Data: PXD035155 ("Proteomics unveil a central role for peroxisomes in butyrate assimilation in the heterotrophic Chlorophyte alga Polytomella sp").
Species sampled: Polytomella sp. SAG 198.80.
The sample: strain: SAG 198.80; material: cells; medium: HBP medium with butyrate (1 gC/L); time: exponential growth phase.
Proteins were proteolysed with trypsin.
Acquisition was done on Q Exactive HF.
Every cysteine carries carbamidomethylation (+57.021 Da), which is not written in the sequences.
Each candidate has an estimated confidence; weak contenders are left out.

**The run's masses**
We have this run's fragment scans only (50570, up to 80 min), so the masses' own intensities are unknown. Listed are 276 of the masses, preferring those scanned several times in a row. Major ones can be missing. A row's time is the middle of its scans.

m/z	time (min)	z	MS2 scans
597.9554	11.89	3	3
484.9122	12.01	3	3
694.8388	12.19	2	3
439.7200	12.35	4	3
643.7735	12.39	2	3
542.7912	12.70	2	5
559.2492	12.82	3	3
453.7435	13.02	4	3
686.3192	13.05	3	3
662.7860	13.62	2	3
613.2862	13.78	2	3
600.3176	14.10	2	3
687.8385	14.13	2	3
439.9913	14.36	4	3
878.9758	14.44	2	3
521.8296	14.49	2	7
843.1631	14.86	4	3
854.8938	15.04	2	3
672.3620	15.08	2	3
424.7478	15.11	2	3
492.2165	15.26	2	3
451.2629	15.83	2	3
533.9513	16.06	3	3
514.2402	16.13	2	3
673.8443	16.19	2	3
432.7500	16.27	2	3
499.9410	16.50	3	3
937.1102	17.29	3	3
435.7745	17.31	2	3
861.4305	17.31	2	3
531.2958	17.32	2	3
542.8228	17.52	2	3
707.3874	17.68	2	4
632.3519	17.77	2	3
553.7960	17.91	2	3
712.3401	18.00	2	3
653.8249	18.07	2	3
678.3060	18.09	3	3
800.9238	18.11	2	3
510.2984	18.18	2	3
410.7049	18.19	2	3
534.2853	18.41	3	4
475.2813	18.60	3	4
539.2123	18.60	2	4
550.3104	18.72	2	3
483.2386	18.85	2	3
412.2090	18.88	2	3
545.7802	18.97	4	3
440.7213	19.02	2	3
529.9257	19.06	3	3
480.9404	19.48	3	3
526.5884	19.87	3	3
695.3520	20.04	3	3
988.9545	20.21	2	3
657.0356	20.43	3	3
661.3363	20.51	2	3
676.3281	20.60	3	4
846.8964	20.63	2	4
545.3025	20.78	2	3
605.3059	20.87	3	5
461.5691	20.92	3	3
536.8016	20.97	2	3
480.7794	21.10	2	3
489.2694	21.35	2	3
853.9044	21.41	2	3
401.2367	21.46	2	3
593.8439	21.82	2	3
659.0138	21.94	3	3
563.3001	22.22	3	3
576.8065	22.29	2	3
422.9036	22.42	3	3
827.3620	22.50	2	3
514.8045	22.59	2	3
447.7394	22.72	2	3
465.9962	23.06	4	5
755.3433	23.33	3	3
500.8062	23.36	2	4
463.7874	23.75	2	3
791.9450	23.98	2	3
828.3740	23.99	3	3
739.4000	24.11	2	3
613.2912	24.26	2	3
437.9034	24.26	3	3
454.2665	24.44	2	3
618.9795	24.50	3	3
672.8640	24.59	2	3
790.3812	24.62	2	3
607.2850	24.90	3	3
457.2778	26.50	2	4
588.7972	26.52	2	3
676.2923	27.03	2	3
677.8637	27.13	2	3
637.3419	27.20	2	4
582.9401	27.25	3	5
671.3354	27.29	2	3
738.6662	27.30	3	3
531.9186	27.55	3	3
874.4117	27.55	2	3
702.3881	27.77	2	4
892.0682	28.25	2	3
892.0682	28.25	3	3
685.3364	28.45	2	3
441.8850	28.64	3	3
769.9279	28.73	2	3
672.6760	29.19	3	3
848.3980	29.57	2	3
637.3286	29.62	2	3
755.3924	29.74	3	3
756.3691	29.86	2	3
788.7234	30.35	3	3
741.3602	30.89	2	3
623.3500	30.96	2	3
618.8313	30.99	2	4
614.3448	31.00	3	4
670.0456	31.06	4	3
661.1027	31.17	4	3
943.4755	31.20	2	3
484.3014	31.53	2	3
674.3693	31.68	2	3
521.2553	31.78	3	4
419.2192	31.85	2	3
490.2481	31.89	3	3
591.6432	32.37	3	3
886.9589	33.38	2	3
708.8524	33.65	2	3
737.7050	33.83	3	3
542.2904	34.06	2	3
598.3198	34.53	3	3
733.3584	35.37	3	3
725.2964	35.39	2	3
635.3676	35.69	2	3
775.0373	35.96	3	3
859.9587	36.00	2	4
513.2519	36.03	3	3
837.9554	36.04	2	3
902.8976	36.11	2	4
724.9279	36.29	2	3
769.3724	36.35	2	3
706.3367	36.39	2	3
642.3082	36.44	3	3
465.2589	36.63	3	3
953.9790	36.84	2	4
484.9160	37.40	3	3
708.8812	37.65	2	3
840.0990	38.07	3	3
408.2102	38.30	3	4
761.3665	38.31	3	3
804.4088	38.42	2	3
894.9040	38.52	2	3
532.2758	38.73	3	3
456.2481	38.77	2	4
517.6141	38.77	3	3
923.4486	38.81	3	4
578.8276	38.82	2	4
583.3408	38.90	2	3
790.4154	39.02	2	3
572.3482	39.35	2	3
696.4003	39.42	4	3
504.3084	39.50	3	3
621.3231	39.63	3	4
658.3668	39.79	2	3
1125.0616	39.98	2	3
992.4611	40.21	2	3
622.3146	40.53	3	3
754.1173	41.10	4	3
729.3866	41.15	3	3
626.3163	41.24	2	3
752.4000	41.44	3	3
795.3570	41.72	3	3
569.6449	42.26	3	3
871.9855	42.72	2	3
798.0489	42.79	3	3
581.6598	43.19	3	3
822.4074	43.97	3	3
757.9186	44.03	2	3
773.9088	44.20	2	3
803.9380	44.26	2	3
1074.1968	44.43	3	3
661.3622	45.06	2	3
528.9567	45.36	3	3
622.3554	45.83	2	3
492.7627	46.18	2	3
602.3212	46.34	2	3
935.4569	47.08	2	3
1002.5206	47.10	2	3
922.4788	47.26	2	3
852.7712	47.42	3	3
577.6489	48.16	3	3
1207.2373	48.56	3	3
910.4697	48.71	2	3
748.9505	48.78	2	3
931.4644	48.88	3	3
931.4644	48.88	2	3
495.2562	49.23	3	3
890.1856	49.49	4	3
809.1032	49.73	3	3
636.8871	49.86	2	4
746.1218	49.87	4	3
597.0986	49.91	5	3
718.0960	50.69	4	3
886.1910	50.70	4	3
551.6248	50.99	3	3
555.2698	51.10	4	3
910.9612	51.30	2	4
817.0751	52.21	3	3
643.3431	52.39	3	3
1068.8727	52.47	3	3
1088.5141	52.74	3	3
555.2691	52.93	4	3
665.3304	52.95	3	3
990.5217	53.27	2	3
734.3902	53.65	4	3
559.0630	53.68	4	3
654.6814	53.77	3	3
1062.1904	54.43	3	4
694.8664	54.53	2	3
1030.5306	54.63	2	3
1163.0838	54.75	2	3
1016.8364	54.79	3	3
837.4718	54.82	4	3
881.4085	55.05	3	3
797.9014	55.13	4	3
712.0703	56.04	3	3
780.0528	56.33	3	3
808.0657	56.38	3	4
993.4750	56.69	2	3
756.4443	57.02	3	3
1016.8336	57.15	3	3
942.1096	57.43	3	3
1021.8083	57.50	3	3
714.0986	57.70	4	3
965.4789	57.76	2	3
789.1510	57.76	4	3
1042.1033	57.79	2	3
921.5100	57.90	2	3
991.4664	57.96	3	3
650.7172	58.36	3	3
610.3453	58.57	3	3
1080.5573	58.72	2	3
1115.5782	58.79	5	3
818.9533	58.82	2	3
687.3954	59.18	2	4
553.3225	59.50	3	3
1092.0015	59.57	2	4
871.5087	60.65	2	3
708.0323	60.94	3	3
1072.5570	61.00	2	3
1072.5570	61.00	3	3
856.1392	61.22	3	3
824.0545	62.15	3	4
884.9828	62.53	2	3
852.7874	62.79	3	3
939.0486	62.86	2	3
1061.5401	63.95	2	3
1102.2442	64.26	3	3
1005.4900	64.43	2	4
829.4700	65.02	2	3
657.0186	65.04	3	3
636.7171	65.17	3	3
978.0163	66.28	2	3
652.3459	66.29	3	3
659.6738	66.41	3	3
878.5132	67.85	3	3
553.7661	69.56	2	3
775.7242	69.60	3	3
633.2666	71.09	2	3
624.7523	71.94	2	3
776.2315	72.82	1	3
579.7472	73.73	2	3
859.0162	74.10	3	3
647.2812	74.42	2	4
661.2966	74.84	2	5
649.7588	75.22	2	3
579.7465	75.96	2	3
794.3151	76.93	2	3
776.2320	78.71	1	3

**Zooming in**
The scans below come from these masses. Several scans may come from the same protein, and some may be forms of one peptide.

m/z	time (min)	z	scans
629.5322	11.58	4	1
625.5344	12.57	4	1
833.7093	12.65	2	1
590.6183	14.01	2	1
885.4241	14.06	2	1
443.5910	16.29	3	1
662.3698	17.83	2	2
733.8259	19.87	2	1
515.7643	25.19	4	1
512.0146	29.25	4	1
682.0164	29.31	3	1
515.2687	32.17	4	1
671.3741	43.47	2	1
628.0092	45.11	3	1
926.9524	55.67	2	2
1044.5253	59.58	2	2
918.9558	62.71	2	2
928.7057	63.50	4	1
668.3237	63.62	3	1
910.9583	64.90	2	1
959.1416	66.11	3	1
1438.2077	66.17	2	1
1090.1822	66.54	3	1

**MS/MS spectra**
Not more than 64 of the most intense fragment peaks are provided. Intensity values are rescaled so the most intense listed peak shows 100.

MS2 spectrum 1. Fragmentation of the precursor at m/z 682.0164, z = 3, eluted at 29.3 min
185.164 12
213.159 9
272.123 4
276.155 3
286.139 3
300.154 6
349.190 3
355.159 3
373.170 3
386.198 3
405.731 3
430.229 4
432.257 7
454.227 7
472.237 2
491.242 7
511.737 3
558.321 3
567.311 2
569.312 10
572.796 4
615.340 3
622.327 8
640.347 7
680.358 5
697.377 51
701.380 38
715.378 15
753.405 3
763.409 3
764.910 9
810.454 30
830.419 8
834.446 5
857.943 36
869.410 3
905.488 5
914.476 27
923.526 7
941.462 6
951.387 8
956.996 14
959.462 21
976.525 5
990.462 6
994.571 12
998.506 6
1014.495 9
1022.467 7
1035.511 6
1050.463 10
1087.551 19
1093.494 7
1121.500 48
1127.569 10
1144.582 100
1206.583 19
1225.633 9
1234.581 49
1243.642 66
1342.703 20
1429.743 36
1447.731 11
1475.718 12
Ions assigned: 432.257 [y(4)], 569.312 [y(5) +H], 640.347 [y(6) +A], 697.377 [y(7) +G], 349.190 [y(7) 2+], 810.454 [y(8) +I], 405.731 [y(8) 2+], 923.526 [y(9) +L], 994.571 [y(10) +A], 956.996 [y(18) 2+], 951.387 [b(8)], 1050.463 [b(9) +V], 1121.500 [b(10) +A], 1234.581 [b(11) +L], 1475.718 [b(14) +IGA], 276.155 [y(5)-H2O 2+], 1022.467 [a(9)], 1206.583 [a(11)], 1447.731 [a(14)]
Best match: MGFNDRETVALIGAHTVGR
Reliability: 99%
From: Cytochrome c peroxidase, mitochondrial (PPAR00522_LOCUS15961, A0A7S0V7B4, Polytomella parva)

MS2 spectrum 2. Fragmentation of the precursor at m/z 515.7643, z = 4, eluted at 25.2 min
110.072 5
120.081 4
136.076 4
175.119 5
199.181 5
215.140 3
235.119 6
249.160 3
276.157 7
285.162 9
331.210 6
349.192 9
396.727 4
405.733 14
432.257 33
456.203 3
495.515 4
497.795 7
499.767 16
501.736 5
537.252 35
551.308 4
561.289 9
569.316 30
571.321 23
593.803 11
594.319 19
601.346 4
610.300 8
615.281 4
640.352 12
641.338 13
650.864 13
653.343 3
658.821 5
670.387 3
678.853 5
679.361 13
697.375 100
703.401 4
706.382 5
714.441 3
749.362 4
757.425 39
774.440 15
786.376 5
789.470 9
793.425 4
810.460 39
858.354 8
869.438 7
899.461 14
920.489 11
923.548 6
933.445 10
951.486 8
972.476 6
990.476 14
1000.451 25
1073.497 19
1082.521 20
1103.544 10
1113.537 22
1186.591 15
Against scan 1, the neutral mass is about 16.00 Da heavier. Recurring here: that scan's y(4), y(5), y(6), y(7), y(7) 2+, y(8) and y(8) 2+.
Ions assigned: 175.119 [y(1) +R], 331.210 [y(3) +VG], 432.257 [y(4) +T], 569.316 [y(5) +H], 285.162 [y(5) 2+], 640.352 [y(6) +A], 697.375 [y(7) +G], 349.192 [y(7) 2+], 810.460 [y(8) +I], 405.733 [y(8) 2+], 923.548 [y(9) +L], 497.795 [y(10) 2+ +A], 610.300 [b(17) 3+], 551.308 [y(5)-H2O], 276.157 [y(5)-H2O 2+], 679.361 [y(7)-H2O], 793.425 [y(8)-NH3], 396.727 [y(8)-H2O 2+], 1073.497 [b(10)-CH4SO], 1186.591 [b(11)-CH4SO], 499.767 [p-CH4SO 4+], 110.072 [imm H], 120.081 [imm F]
Best match: M[Oxidation]GFNDRETVALIGAHTVGR
Reliability: 99%
From: Cytochrome c peroxidase, mitochondrial (PPAR00522_LOCUS15961, A0A7S0V7B4, Polytomella parva)

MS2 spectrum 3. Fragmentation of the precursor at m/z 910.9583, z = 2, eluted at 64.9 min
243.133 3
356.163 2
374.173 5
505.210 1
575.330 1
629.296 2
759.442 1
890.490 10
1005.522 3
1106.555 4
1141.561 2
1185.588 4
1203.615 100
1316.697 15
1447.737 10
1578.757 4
Ions assigned: 575.330 [y(4)], 759.442 [y(6) +AL], 890.490 [y(7) +M], 1005.522 [y(8) +D], 1106.555 [y(9) +T], 1203.615 [y(10) +P], 1316.697 [y(11) +L], 1447.737 [y(12) +M], 1578.757 [y(13) +M], 243.133 [b(2) +EL], 374.173 [b(3) +M], 505.210 [b(4) +M], 1185.588 [y(10)-H2O], 356.163 [b(3)-H2O], 629.296 [int(PTDMAL)]
Best match: ELMMLPTDMALLWTR
Reliability: 99%
From: Cytochrome c peroxidase, mitochondrial (PPAR00522_LOCUS15961, A0A7S0V7B4, Polytomella parva)

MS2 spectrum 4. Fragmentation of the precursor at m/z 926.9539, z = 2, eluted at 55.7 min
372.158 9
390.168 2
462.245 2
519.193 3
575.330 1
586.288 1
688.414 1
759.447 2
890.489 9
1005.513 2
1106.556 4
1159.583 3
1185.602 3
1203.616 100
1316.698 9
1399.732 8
Against scan 3, this peptide measures about 31.99 Da heavier. Recurring here: that scan's y(4), y(6), y(7), y(8), y(9), y(10) and y(11).
Ions assigned: 462.245 [y(3) +WTR], 575.330 [y(4) +L], 688.414 [y(5) +L], 759.447 [y(6) +A], 890.489 [y(7) +M], 1005.513 [y(8) +D], 1106.556 [y(9) +T], 1203.616 [y(10) +P], 1316.698 [y(11) +L], 390.168 [b(3) +ELM[Oxidation]], 1185.602 [y(10)-H2O], 1399.732 [y(12)-CH4SO], 372.158 [b(3)-H2O], 519.193 [b(4)-H2O], 586.288 [b(5)-CH4SO]
Best match: ELM[Oxidation]M[Oxidation]LPTDMALLWTR
Reliability: 99%
From: Cytochrome c peroxidase, mitochondrial (PPAR00522_LOCUS15961, A0A7S0V7B4, Polytomella parva)

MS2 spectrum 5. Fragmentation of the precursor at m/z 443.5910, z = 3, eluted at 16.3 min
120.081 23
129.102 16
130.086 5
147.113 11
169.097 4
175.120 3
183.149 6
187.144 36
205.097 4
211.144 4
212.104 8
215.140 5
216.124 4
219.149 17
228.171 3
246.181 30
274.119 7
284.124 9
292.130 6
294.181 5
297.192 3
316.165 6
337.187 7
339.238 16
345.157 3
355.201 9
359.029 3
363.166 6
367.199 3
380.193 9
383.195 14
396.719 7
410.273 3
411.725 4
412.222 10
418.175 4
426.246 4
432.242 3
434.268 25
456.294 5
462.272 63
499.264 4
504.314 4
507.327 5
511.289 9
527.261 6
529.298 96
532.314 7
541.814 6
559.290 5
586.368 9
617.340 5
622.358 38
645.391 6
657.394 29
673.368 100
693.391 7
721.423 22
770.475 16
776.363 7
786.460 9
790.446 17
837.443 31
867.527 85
Ions assigned: 147.113 [y(1) +K], 246.181 [y(2) +V], 432.242 [y(4) +AD], 529.298 [y(5) +P], 657.394 [y(6) +K], 770.475 [y(7) +L], 867.527 [y(8) +P], 434.268 [y(8) 2+], 541.814 [y(11) 2+ +GSA], 559.290 [b(6)], 129.102 [y(1)-H2O], 130.086 [y(1)-NH3], 228.171 [y(2)-H2O], 511.289 [y(5)-H2O], 219.149 [a(2)], 274.119 [int(FGS-H2O)], 284.124 [int(PAD)], 292.130 [int(FGS)], 297.192 [int(KPA)], 339.238 [int(PLK)], 363.166 [int(FGSA)], 383.195 [int(PADV)], 410.273 [int(APLK)], 412.222 [int(KPAD)], 507.327 [int(PLKPA)], 622.358 [int(PLKPAD)], 120.081 [imm F]
Best match: VFGSAPLKPADVK
Reliability: 99%
From: Uncharacterized protein (PPAR00522_LOCUS2474, A0A7S0YAP9, Polytomella parva)

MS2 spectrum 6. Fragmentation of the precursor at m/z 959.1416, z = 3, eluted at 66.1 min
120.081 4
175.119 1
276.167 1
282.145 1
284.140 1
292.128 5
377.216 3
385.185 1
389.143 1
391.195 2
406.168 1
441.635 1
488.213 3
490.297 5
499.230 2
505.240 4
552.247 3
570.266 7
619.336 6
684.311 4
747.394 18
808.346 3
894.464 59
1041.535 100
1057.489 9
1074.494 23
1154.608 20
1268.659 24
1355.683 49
Ions assigned: 175.119 [y(1) +R], 276.167 [y(2) +T], 377.216 [y(3) +T], 490.297 [y(4) +L], 619.336 [y(5) +E], 747.394 [y(6) +Q], 894.464 [y(7) +F], 1041.535 [y(8) +F], 1154.608 [y(9) +L], 1268.659 [y(10) +N], 1355.683 [y(11) +S], 292.128 [b(3) +SGF], 391.195 [b(4) +V], 505.240 [b(5) +N], 1074.494 [b(10)], 488.213 [b(5)-NH3], 1057.489 [b(10)-NH3], 284.140 [int(PW)], 385.185 [int(PWT)], 499.230 [int(NPWT)], 552.247 [int(FFQE)], 570.266 [int(PWTNA)], 120.081 [imm F]
Best match: SGFVNPWTNAPTTFSNLFFQELTTR
Reliability: 99%
From: Cytochrome c peroxidase, mitochondrial (PPAR00522_LOCUS15961, A0A7S0V7B4, Polytomella parva)

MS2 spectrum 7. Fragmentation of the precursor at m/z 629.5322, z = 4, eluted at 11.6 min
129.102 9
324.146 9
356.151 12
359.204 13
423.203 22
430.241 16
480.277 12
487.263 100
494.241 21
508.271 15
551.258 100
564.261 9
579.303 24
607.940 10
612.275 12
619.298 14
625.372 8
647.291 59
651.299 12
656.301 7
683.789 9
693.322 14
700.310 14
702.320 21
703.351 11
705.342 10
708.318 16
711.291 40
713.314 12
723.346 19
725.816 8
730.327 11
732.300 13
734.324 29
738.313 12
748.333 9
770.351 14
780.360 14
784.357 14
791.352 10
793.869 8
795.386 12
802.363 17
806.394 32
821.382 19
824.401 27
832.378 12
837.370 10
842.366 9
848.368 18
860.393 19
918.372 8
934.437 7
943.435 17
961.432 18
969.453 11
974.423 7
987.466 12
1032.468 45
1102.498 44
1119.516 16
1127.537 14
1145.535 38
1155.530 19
Ions assigned: 423.203 [y(3) +TM[Oxidation]R], 494.241 [y(4) +A], 551.258 [y(5) +G], 711.291 [y(6) +C], 356.151 [y(6) 2+], 508.271 [b(4)], 579.303 [b(5) +A], 723.346 [b(7) +SG], 824.401 [b(8) +T], 987.466 [b(9) +Y], 1102.498 [b(10) +D], 802.363 [b(15) 2+], 359.204 [y(3)-CH4SO], 430.241 [y(4)-CH4SO], 487.263 [y(5)-CH4SO], 647.291 [y(6)-CH4SO], 734.324 [y(7)-CH4SO], 848.368 [y(9)-CH4SO], 837.370 [y(16)-H2O 2+], 705.342 [b(7)-H2O], 806.394 [b(8)-H2O], 969.453 [b(9)-H2O], 793.869 [b(15)-NH3 2+], 974.423 [b(19)-NH3 2+]
Best match: LAWHASGTYDKNTGTGGSCGATM[Oxidation]R
Reliability: 90%
From: Cytochrome c peroxidase, mitochondrial (PPAR00522_LOCUS15961, A0A7S0V7B4, Polytomella parva)

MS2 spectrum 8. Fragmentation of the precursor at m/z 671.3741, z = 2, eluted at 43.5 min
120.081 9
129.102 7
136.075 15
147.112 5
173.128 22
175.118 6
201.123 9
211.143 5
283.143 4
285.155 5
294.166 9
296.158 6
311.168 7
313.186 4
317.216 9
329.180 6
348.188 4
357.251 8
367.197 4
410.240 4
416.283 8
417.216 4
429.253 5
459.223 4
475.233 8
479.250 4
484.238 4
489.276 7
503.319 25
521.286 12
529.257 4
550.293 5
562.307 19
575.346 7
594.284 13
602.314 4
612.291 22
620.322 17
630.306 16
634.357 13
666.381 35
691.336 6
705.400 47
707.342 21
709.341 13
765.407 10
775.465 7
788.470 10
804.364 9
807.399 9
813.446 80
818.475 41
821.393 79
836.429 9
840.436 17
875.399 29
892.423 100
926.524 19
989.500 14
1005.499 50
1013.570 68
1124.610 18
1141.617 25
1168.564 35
Ions assigned: 147.112 [y(1) +K], 317.216 [y(3) +GL], 416.283 [y(4) +V], 503.319 [y(5) +S], 666.381 [y(6) +Y], 813.446 [y(7) +F], 926.524 [y(8) +I], 1013.570 [y(9) +S], 1141.617 [y(10) +Q], 201.123 [b(2) +TV], 329.180 [b(3) +Q], 129.102 [y(1)-H2O], 1124.610 [y(10)-NH3], 562.307 [y(10)-H2O 2+], 311.168 [b(3)-H2O], 173.128 [a(2)], 348.188 [int(SIF)], 120.081 [imm F], 136.075 [imm Y]
Best match: TVQSIFYSVGLK
Reliability: 99%
From: Uncharacterized protein (PPAR00522_LOCUS2474, A0A7S0YAP9, Polytomella parva)

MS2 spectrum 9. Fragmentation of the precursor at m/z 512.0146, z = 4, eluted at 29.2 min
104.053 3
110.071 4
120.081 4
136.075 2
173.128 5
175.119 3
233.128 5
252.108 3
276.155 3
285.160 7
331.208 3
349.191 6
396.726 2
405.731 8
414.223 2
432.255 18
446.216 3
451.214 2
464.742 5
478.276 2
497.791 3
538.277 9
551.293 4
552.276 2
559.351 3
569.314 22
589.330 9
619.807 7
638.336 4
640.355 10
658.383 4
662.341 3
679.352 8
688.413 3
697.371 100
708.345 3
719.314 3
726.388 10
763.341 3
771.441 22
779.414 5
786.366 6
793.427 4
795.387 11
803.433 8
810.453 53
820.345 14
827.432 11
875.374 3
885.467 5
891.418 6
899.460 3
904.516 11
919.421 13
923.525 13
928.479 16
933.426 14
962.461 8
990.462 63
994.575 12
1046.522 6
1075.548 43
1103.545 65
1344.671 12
Ions assigned: 175.119 [y(1) +R], 331.208 [y(3) +VG], 432.255 [y(4) +T], 569.314 [y(5) +H], 285.160 [y(5) 2+], 640.355 [y(6) +A], 697.371 [y(7) +G], 349.191 [y(7) 2+], 233.128 [y(7) 3+], 810.453 [y(8) +I], 405.731 [y(8) 2+], 994.575 [y(10) +AL], 497.791 [y(10) 2+], 638.336 [y(18) 3+], 276.155 [y(5)-H2O 2+], 793.427 [y(8)-NH3], 396.726 [y(8)-H2O 2+], 589.330 [y(12)-NH3 2+], 104.053 [imm M], 110.071 [imm H], 120.081 [imm F]
Best match: MGFNDRETVALIGAHTVGR selected as M+1
Reliability: 98%
From: Cytochrome c peroxidase, mitochondrial (PPAR00522_LOCUS15961, A0A7S0V7B4, Polytomella parva)

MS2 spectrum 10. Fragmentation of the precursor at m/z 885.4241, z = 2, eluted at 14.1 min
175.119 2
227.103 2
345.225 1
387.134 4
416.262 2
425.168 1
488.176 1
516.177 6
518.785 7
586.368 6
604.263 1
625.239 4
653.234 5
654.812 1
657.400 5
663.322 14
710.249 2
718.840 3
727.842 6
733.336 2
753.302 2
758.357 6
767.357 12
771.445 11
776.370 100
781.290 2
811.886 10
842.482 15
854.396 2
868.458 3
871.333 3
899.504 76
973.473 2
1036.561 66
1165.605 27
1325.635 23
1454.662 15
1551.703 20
Ions assigned: 175.119 [y(1) +R], 345.225 [y(3) +VA], 416.262 [y(4) +A], 586.368 [y(6) +GL], 657.400 [y(7) +A], 771.445 [y(8) +N], 842.482 [y(9) +A], 899.504 [y(10) +G], 1036.561 [y(11) +H], 518.785 [y(11) 2+], 1165.605 [y(12) +E], 1325.635 [y(13) +C], 663.322 [y(13) 2+], 727.842 [y(14) 2+ +E], 776.370 [y(15) 2+ +P], 811.886 [y(16) 2+ +A], 871.333 [b(7)], 654.812 [y(13)-NH3 2+], 718.840 [y(14)-H2O 2+], 767.357 [y(15)-H2O 2+], 227.103 [int(PE)], 387.134 [int(PEC)], 516.177 [int(PECE)], 653.234 [int(PECEH)]
Best match: FAPECEHGANAGLAVAR
Reliability: 99%
From: Cytochrome c peroxidase, mitochondrial (PPAR00522_LOCUS15961, A0A7S0V7B4, Polytomella parva)

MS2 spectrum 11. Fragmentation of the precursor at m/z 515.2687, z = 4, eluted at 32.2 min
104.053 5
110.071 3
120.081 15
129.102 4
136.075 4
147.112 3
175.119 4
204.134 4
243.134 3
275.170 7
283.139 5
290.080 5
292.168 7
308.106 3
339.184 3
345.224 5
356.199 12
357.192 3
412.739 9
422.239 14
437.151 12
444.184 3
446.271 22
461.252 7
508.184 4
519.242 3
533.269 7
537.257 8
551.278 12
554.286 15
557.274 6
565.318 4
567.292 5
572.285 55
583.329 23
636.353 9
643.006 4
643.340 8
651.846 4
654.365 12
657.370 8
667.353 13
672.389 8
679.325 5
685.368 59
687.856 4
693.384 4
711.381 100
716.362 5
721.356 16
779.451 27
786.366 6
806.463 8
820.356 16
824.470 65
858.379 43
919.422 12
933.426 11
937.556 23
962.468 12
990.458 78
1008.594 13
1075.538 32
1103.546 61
Relative to scan 1, the neutral mass is about 14.02 Da heavier. Shifted by that mass, divided by the ion's charge: scan 1's y(4) to 446.271, y(5) to 583.329, y(6) to 654.365, y(7) to 711.381, y(7) 2+ to 356.199.
Ions assigned: 345.224 [y(3) +VGR[Methyl]], 446.271 [y(4) +T], 583.329 [y(5) +H], 292.168 [y(5) 2+], 654.365 [y(6) +A], 711.381 [y(7) +G], 356.199 [y(7) 2+], 824.470 [y(8) +I], 412.739 [y(8) 2+], 937.556 [y(9) +L], 1008.594 [y(10) +A], 643.006 [y(18) 3+], 565.318 [y(5)-H2O], 636.353 [y(6)-H2O], 693.384 [y(7)-H2O], 806.463 [y(8)-H2O], 104.053 [imm M], 110.071 [imm H], 120.081 [imm F], 643.340 [y(18) 3+ iso1]
Best match: MGFNDRETVALIGAHTVGR[Methyl]
Reliability: 55%
From: Cytochrome c peroxidase, mitochondrial (PPAR00522_LOCUS15961, A0A7S0V7B4, Polytomella parva), if the peptide is right

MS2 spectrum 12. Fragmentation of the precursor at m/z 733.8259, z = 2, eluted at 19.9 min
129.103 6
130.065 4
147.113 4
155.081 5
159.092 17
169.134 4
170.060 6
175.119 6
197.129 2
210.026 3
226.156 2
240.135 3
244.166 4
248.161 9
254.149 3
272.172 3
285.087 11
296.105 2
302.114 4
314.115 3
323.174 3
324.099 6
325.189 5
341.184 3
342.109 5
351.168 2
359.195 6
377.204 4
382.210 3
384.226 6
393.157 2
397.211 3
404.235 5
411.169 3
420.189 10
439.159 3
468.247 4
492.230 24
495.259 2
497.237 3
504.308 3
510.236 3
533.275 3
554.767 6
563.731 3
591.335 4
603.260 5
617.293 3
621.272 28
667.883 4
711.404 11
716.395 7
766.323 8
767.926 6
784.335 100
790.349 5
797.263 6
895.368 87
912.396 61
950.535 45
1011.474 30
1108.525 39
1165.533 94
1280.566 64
Ions assigned: 147.113 [y(1) +K], 248.161 [y(2) +T], 377.204 [y(3) +E], 492.230 [y(4) +D], 621.272 [y(5) +E], 784.335 [y(6) +Y], 912.396 [y(7) +Q], 1011.474 [y(8) +V], 1108.525 [y(9) +P], 554.767 [y(9) 2+], 1165.533 [y(10) +G], 1280.566 [y(11) +D], 302.114 [b(2) +WD], 129.103 [y(1)-H2O], 359.195 [y(3)-H2O], 603.260 [y(5)-H2O], 766.323 [y(6)-H2O], 895.368 [y(7)-NH3], 155.081 [int(GP)], 169.134 [int(PV-CO)], 197.129 [int(PV)], 254.149 [int(GPV)], 325.189 [int(PVQ)], 382.210 [int(GPVQ)], 617.293 [int(PVQYE)], 159.092 [imm W]
Best match: WDGPVQYEDETK
Reliability: 99%
From: Cytochrome c peroxidase, mitochondrial (PPAR00522_LOCUS15961, A0A7S0V7B4, Polytomella parva)

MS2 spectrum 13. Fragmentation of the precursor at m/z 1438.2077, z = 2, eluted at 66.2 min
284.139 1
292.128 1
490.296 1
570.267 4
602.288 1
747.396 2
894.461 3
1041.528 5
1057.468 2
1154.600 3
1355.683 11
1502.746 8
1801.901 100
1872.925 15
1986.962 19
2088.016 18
The same neutral mass as scan 6, at another charge and at about the same time. Shared peaks include scan 6's b(3), y(4), y(6), y(7), y(8), y(9) and y(11).
Ions assigned: 490.296 [y(4)], 747.396 [y(6) +QE], 894.461 [y(7) +F], 1041.528 [y(8) +F], 1154.600 [y(9) +L], 1355.683 [y(11) +SN], 1502.746 [y(12) +F], 1801.901 [y(15) +PTT], 1872.925 [y(16) +A], 1986.962 [y(17) +N], 2088.016 [y(18) +T], 292.128 [b(3) +SGF], 602.288 [b(6) +VNP], 1057.468 [b(10)-NH3], 284.139 [int(PW)]
Best match: SGFVNPWTNAPTTFSNLFFQELTTR
Reliability: 99%
From: Cytochrome c peroxidase, mitochondrial (PPAR00522_LOCUS15961, A0A7S0V7B4, Polytomella parva)

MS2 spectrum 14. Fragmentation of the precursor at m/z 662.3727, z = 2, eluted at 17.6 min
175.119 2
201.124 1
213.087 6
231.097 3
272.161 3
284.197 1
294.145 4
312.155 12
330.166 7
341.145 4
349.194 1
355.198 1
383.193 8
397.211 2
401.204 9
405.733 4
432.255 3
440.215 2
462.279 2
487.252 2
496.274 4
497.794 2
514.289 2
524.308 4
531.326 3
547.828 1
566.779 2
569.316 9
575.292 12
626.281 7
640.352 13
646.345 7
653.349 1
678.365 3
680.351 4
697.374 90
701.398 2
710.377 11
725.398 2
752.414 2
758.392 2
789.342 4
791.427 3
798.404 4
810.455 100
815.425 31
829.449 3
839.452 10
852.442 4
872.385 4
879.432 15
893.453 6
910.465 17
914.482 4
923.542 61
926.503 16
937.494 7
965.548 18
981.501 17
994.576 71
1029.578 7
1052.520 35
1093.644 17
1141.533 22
Relative to scan 1, this peptide measures about 720.30 Da lighter. Shared peaks include that scan's y(5), y(6), y(7), y(7) 2+, y(8), y(8) 2+, y(9) and y(10). Moved by the same mass: scan 1's b(8) to 231.097 (b(2) here), b(9) to 330.166 (b(3) here), b(10) to 401.204 (b(4) here), b(11) to 514.289 (b(5) here).
Ions assigned: 175.119 [y(1) +R], 432.255 [y(4) +TVG], 569.316 [y(5) +H], 640.352 [y(6) +A], 697.374 [y(7) +G], 349.194 [y(7) 2+], 810.455 [y(8) +I], 405.733 [y(8) 2+], 923.542 [y(9) +L], 462.279 [y(9) 2+], 994.576 [y(10) +A], 497.794 [y(10) 2+], 1093.644 [y(11) +V], 231.097 [b(2) +ET], 330.166 [b(3) +V], 401.204 [b(4) +A], 514.289 [b(5) +L], 680.351 [y(7)-NH3], 213.087 [b(2)-H2O], 312.155 [b(3)-H2O], 383.193 [b(4)-H2O], 496.274 [b(5)-H2O], 201.124 [int(TV)], 272.161 [int(TVA)], 284.197 [int(VAL)]
Best match: ETVALIGAHTVGR
Reliability: 99%
From: Cytochrome c peroxidase, mitochondrial (PPAR00522_LOCUS15961, A0A7S0V7B4, Polytomella parva)

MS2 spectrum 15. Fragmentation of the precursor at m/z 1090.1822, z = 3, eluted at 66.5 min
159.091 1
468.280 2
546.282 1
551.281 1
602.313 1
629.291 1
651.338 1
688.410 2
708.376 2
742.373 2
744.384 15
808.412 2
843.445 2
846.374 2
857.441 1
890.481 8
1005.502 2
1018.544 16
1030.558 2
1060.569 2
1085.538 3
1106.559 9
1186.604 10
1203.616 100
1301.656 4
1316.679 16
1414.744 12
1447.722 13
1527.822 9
Against scan 3, the neutral mass is about 1447.62 Da heavier. Shared peaks include that scan's y(7), y(8), y(9), y(10), y(11) and y(12).
Ions assigned: 688.410 [y(5)], 890.481 [y(7) +MA], 1005.502 [y(8) +D], 1106.559 [y(9) +T], 1203.616 [y(10) +P], 602.313 [y(10) 2+], 1316.679 [y(11) +L], 1447.722 [y(12) +M], 846.374 [b(7)], 1186.604 [y(10)-NH3], 629.291 [int(PTDMAL)], 159.091 [imm W]
Best match: WDGPVQYEDETKELMMLPTDMALLWTR
Reliability: 90%
From: Cytochrome c peroxidase, mitochondrial (PPAR00522_LOCUS15961, A0A7S0V7B4, Polytomella parva)

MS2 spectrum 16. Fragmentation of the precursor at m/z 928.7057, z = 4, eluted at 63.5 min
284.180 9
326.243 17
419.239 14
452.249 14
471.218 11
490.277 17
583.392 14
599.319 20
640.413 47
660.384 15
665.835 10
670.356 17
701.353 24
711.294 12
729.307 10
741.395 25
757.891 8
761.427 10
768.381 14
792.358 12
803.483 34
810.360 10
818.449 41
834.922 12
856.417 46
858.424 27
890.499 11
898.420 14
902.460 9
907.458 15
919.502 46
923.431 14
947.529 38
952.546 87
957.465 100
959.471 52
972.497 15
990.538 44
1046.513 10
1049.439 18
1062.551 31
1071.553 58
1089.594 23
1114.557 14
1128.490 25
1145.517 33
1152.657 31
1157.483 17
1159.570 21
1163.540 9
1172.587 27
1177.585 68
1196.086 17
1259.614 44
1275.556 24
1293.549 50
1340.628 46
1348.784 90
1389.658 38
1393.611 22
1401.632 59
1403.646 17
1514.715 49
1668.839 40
Ions assigned: 583.392 [y(5)], 640.413 [y(6) +G], 803.483 [y(7) +Y], 890.499 [y(8) +S], 947.529 [y(9) +G], 1062.551 [y(10) +D], 1177.585 [y(11) +D], 1340.628 [y(12) +Y], 1046.513 [b(9)], 665.835 [b(12) 2+ +VAN], 701.353 [b(13) 2+ +A], 757.891 [b(14) 2+ +I], 907.458 [b(17) 2+ +AEV], 1159.570 [y(11)-H2O], 957.465 [b(8)-H2O], 1259.614 [b(23)-NH3 2+]
Best match: KDPVKDYEAVANAIAEVLDNSEYDDGSYGPVLVR
Reliability: 90%
From: Cytochrome c peroxidase, mitochondrial (PPAR00522_LOCUS15961, A0A7S0V7B4, Polytomella parva)

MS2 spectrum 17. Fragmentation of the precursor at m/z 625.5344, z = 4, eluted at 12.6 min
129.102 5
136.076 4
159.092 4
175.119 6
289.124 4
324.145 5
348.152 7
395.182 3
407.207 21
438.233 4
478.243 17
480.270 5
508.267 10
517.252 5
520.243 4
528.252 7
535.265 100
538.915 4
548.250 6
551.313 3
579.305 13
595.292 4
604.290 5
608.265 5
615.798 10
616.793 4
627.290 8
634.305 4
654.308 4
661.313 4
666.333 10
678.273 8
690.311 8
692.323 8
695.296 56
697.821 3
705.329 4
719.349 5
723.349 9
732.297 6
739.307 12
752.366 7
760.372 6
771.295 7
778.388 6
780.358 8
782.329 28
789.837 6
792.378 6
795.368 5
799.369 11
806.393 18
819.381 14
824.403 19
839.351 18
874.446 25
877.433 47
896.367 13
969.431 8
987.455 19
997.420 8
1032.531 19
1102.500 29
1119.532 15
Relative to scan 7, the neutral mass is about 15.99 Da lighter. Shared peaks include that scan's b(4), b(5), b(8) and b(10). Shifted by that mass, divided by the ion's charge: that scan's y(3) to 407.207, y(4) to 478.243, y(5) to 535.265, y(6) to 695.296, y(6) 2+ to 348.152.
Ions assigned: 175.119 [y(1) +R], 407.207 [y(3) +TM], 478.243 [y(4) +A], 535.265 [y(5) +G], 695.296 [y(6) +C], 348.152 [y(6) 2+], 782.329 [y(7) +S], 839.351 [y(8) +G], 896.367 [y(9) +G], 997.420 [y(10) +T], 508.267 [b(4)], 579.305 [b(5) +A], 666.333 [b(6) +S], 824.403 [b(8) +GT], 1102.500 [b(10) +YD], 615.798 [b(11) 2+ +K], 517.252 [y(5)-H2O], 678.273 [y(6)-NH3], 690.311 [y(14)-H2O 2+], 806.393 [b(8)-H2O], 480.270 [a(4)], 551.313 [a(5)], 324.145 [int(WH)], 395.182 [int(AWH)], 136.076 [imm Y], 159.092 [imm W]
Best match: LAWHASGTYDKNTGTGGSCGATMR
Reliability: 99%
From: Cytochrome c peroxidase, mitochondrial (PPAR00522_LOCUS15961, A0A7S0V7B4, Polytomella parva)

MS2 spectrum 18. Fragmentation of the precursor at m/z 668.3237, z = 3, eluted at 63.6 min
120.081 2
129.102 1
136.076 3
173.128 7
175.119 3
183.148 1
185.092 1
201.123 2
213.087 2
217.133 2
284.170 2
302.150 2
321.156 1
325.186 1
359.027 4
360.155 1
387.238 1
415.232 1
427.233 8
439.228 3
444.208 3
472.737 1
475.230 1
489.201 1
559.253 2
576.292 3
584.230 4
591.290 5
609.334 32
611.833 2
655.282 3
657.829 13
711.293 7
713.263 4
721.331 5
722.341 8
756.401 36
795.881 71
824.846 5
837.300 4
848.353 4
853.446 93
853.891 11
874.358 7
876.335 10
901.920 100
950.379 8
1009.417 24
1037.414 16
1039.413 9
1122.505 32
Ions assigned: 175.119 [y(1) +R], 439.228 [y(3) +TY], 609.334 [y(5) +GL], 756.401 [y(6) +F], 853.446 [y(7) +P], 427.233 [y(7) 2+], 722.341 [y(11) 2+], 795.881 [y(12) 2+ +F], 901.920 [y(14) 2+ +PD], 201.123 [b(2) +SL], 711.293 [b(6)], 874.358 [b(7) +Y], 1037.414 [b(8) +Y], 321.156 [y(2)-NH3], 173.128 [a(2)], 185.092 [int(PD-CO)], 213.087 [int(PD)], 302.150 [int(PFG)], 360.155 [int(PDF)], 415.232 [int(LPFG)], 837.300 [int(PDFE[Cation:Na]YY)], 120.081 [imm F], 136.076 [imm Y]
Best match: SLPDFEYYLPFGLTYR with a sodium ion in place of a proton (+21.982 Da); the site is not settled
Reliability: 90%
From: Uncharacterized protein (PPAR00522_LOCUS2474, A0A7S0YAP9, Polytomella parva)

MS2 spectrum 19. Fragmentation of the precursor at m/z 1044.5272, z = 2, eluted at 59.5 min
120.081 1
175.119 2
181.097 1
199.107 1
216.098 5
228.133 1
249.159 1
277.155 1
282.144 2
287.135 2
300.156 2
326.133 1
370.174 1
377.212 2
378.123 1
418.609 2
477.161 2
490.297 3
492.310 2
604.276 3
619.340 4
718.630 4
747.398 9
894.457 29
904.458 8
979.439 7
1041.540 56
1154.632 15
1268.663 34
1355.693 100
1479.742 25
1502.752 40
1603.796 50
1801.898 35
Relative to scan 13, the neutral mass is about 787.36 Da lighter. Recurring here: scan 13's y(4), y(6), y(7), y(8), y(11), y(12) and y(15).
Ions assigned: 175.119 [y(1) +R], 377.212 [y(3) +TT], 490.297 [y(4) +L], 619.340 [y(5) +E], 747.398 [y(6) +Q], 894.457 [y(7) +F], 1041.540 [y(8) +F], 1154.632 [y(9) +L], 1268.663 [y(10) +N], 1355.693 [y(11) +S], 1502.752 [y(12) +F], 1603.796 [y(13) +T], 1801.898 [y(15) +PT], 216.098 [b(2) +TN], 287.135 [b(3) +A], 181.097 [int(PT-H2O)], 199.107 [int(PT)], 228.133 [int(NL)], 282.144 [int(PTT-H2O)], 300.156 [int(PTT)], 120.081 [imm F]
Best match: TNAPTTFSNLFFQELTTR
Reliability: 99%
From: Cytochrome c peroxidase, mitochondrial (PPAR00522_LOCUS15961, A0A7S0V7B4, Polytomella parva)

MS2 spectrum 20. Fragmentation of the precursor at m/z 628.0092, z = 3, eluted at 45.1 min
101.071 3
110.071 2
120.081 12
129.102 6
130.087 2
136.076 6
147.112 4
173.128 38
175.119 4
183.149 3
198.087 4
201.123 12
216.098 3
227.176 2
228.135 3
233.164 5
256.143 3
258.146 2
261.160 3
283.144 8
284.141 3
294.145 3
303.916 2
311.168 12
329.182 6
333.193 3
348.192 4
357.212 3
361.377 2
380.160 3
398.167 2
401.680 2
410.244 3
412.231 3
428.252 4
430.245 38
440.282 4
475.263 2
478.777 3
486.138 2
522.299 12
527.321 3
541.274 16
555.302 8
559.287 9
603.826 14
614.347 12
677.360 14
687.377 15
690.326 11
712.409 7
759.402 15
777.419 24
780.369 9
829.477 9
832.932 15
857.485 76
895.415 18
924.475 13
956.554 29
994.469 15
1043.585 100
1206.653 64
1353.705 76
Relative to scan 8, the neutral mass is about 540.27 Da heavier. The peaks in common include that scan's b(2), b(3) and y(1). Shifted by that mass: scan 8's y(3) to 857.485 (y(7) here), y(4) to 956.554 (y(8) here), y(5) to 1043.585 (y(9) here), y(6) to 1206.653 (y(10) here), y(7) to 1353.705 (y(11) here).
Ions assigned: 147.112 [y(1) +K], 333.193 [y(2) +W], 430.245 [y(3) +P], 559.287 [y(4) +E], 687.377 [y(5) +K], 857.485 [y(7) +GL], 956.554 [y(8) +V], 478.777 [y(8) 2+], 1043.585 [y(9) +S], 522.299 [y(9) 2+], 1206.653 [y(10) +Y], 603.826 [y(10) 2+], 1353.705 [y(11) +F], 677.360 [y(11) 2+], 777.419 [y(13) 2+ +SI], 201.123 [b(2) +TV], 329.182 [b(3) +Q], 129.102 [y(1)-H2O], 130.087 [y(1)-NH3], 412.231 [y(3)-H2O], 541.274 [y(4)-H2O], 832.932 [y(14)-NH3 2+], 311.168 [b(3)-H2O], 173.128 [a(2)], 198.087 [int(QS-H2O)], 216.098 [int(QS)], 228.135 [int(VQ)], 233.164 [int(IF-CO)], 256.143 [int(PW-CO)], 258.146 [int(KE)], 261.160 [int(IF)], 284.141 [int(PW)], 348.192 [int(SIF)], 357.212 [int(SVGL)], 380.160 [int(FYS-H2O)], 398.167 [int(FYS)], 428.252 [int(VQSI)], 101.071 [imm Q], 120.081 [imm F], 136.076 [imm Y]
Best match: TVQSIFYSVGLKEPWK
Reliability: 99%
From: Uncharacterized protein (PPAR00522_LOCUS2474, A0A7S0YAP9, Polytomella parva)

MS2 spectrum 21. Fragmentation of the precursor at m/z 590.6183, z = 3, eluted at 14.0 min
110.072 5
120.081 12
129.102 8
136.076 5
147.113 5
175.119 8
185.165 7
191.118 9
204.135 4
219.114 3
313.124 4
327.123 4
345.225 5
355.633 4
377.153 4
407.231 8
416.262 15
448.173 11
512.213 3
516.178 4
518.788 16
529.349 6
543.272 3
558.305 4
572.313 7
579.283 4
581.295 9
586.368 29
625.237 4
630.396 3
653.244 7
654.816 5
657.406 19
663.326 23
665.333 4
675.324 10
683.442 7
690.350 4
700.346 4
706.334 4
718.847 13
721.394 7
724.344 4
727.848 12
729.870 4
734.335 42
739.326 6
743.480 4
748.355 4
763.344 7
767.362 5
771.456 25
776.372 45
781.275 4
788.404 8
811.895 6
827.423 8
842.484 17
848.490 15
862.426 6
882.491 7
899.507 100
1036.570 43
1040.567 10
The same neutral mass as scan 10, in a different charge state and at about the same time. The peaks in common include that scan's y(9), y(10), y(11), y(11) 2+, y(13) 2+, y(14) 2+, y(15) 2+ and y(16) 2+.
Ions assigned: 175.119 [y(1) +R], 345.225 [y(3) +VA], 416.262 [y(4) +A], 529.349 [y(5) +L], 586.368 [y(6) +G], 657.406 [y(7) +A], 771.456 [y(8) +N], 842.484 [y(9) +A], 899.507 [y(10) +G], 1036.570 [y(11) +H], 518.788 [y(11) 2+], 663.326 [y(13) 2+ +CE], 727.848 [y(14) 2+ +E], 776.372 [y(15) 2+ +P], 811.895 [y(16) 2+ +A], 219.114 [b(2) +FA], 882.491 [y(10)-NH3], 654.816 [y(13)-NH3 2+], 718.847 [y(14)-H2O 2+], 767.362 [y(15)-H2O 2+], 191.118 [a(2)], 516.178 [int(PECE)], 110.072 [imm H], 120.081 [imm F]
Best match: FAPECEHGANAGLAVAR
Reliability: 99%
From: Cytochrome c peroxidase, mitochondrial (PPAR00522_LOCUS15961, A0A7S0V7B4, Polytomella parva)

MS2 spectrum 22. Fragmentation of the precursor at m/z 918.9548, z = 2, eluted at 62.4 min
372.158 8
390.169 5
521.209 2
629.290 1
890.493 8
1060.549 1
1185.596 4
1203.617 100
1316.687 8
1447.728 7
Compared with scan 4, the neutral mass is about 16.00 Da lighter. Shared peaks include scan 4's b(3), y(7), y(10) and y(11).
Ions assigned: 890.493 [y(7)], 1203.617 [y(10) +PTD], 1316.687 [y(11) +L], 1447.728 [y(12) +M], 390.169 [b(3) +ELM[Oxidation]], 521.209 [b(4) +M], 1185.596 [y(10)-H2O], 372.158 [b(3)-H2O]
Best match: ELM[Oxidation]MLPTDMALLWTR
Reliability: 90%
From: Cytochrome c peroxidase, mitochondrial (PPAR00522_LOCUS15961, A0A7S0V7B4, Polytomella parva)

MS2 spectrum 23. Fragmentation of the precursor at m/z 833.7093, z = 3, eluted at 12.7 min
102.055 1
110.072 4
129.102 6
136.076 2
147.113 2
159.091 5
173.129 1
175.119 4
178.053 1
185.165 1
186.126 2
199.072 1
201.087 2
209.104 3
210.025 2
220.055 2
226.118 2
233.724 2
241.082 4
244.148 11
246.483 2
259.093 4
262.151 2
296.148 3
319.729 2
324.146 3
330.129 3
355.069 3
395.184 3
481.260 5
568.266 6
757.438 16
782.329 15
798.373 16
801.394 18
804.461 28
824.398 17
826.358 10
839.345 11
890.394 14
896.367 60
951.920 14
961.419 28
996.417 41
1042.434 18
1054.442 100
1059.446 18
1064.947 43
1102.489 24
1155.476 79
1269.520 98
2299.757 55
The same neutral mass as scan 17, at another charge and at about the same time. Shared peaks include that scan's b(8), b(10), y(1), y(7), y(8) and y(9).
Ions assigned: 175.119 [y(1) +R], 782.329 [y(7)], 839.345 [y(8) +G], 896.367 [y(9) +G], 1054.442 [y(11) +GT], 1155.476 [y(12) +T], 1269.520 [y(13) +N], 996.417 [y(20) 2+], 1064.947 [y(21) 2+ +H], 824.398 [b(8)], 1102.489 [b(10) +YD], 951.920 [y(19)-H2O 2+], 209.104 [int(HA)], 296.148 [int(WH-CO)], 324.146 [int(WH)], 110.072 [imm H], 136.076 [imm Y], 159.091 [imm W]
Best match: LAWHASGTYDKNTGTGGSCGATMR
Reliability: 90%
From: Cytochrome c peroxidase, mitochondrial (PPAR00522_LOCUS15961, A0A7S0V7B4, Polytomella parva)

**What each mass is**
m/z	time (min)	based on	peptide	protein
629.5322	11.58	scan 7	LAWHASGTYDKNTGTGGSCGATM[Oxidation]R	Cytochrome c peroxidase, mitochondrial (A0A7S0V7B4)
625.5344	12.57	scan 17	LAWHASGTYDKNTGTGGSCGATMR	Cytochrome c peroxidase, mitochondrial (A0A7S0V7B4)
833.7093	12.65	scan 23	LAWHASGTYDKNTGTGGSCGATMR	Cytochrome c peroxidase, mitochondrial (A0A7S0V7B4)
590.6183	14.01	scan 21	FAPECEHGANAGLAVAR	Cytochrome c peroxidase, mitochondrial (A0A7S0V7B4)
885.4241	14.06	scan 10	FAPECEHGANAGLAVAR	Cytochrome c peroxidase, mitochondrial (A0A7S0V7B4)
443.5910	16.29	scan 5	VFGSAPLKPADVK	Uncharacterized protein (A0A7S0YAP9)
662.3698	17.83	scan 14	ETVALIGAHTVGR	Cytochrome c peroxidase, mitochondrial (A0A7S0V7B4)
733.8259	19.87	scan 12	WDGPVQYEDETK	Cytochrome c peroxidase, mitochondrial (A0A7S0V7B4)
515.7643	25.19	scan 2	M[Oxidation]GFNDRETVALIGAHTVGR	Cytochrome c peroxidase, mitochondrial (A0A7S0V7B4)
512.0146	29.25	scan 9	MGFNDRETVALIGAHTVGR selected as M+1	Cytochrome c peroxidase, mitochondrial (A0A7S0V7B4)
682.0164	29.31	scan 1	MGFNDRETVALIGAHTVGR	Cytochrome c peroxidase, mitochondrial (A0A7S0V7B4)
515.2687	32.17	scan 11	MGFNDRETVALIGAHTVGR[Methyl] (uncertain)	Cytochrome c peroxidase, mitochondrial (A0A7S0V7B4), if the peptide is right
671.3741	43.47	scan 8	TVQSIFYSVGLK	Uncharacterized protein (A0A7S0YAP9)
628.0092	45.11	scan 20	TVQSIFYSVGLKEPWK	Uncharacterized protein (A0A7S0YAP9)
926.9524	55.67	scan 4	ELM[Oxidation]M[Oxidation]LPTDMALLWTR	Cytochrome c peroxidase, mitochondrial (A0A7S0V7B4)
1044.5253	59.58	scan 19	TNAPTTFSNLFFQELTTR	Cytochrome c peroxidase, mitochondrial (A0A7S0V7B4)
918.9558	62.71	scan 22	ELM[Oxidation]MLPTDMALLWTR	Cytochrome c peroxidase, mitochondrial (A0A7S0V7B4)
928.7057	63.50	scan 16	KDPVKDYEAVANAIAEVLDNSEYDDGSYGPVLVR	Cytochrome c peroxidase, mitochondrial (A0A7S0V7B4)
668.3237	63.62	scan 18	SLPDFEYYLPFGLTYR, carrying a sodium ion in place of a proton (+21.982 Da) at an undetermined site	Uncharacterized protein (A0A7S0YAP9)
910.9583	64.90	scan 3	ELMMLPTDMALLWTR	Cytochrome c peroxidase, mitochondrial (A0A7S0V7B4)
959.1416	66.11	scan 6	SGFVNPWTNAPTTFSNLFFQELTTR	Cytochrome c peroxidase, mitochondrial (A0A7S0V7B4)
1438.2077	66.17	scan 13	SGFVNPWTNAPTTFSNLFFQELTTR	Cytochrome c peroxidase, mitochondrial (A0A7S0V7B4)
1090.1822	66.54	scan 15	WDGPVQYEDETKELMMLPTDMALLWTR	Cytochrome c peroxidase, mitochondrial (A0A7S0V7B4)

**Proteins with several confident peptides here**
- Scans 1, 2, 3, 4, 6, 7, 9, 10, 12, 13, 14, 15, 16, 17, 19, 21, 22 and 23: 10 peptides of Cytochrome c peroxidase, mitochondrial (PPAR00522_LOCUS15961, A0A7S0V7B4, Polytomella parva). These scans cover residues 102-176, 249-267, 273-297 and 304-330 of its 371 residues. Scan 11 may belong here too.
- Scans 5, 8, 18 and 20: 4 peptides of Uncharacterized protein (PPAR00522_LOCUS2474, A0A7S0YAP9, Polytomella parva). These scans cover residues 7-22, 28-43 and 96-108 of its 121 residues.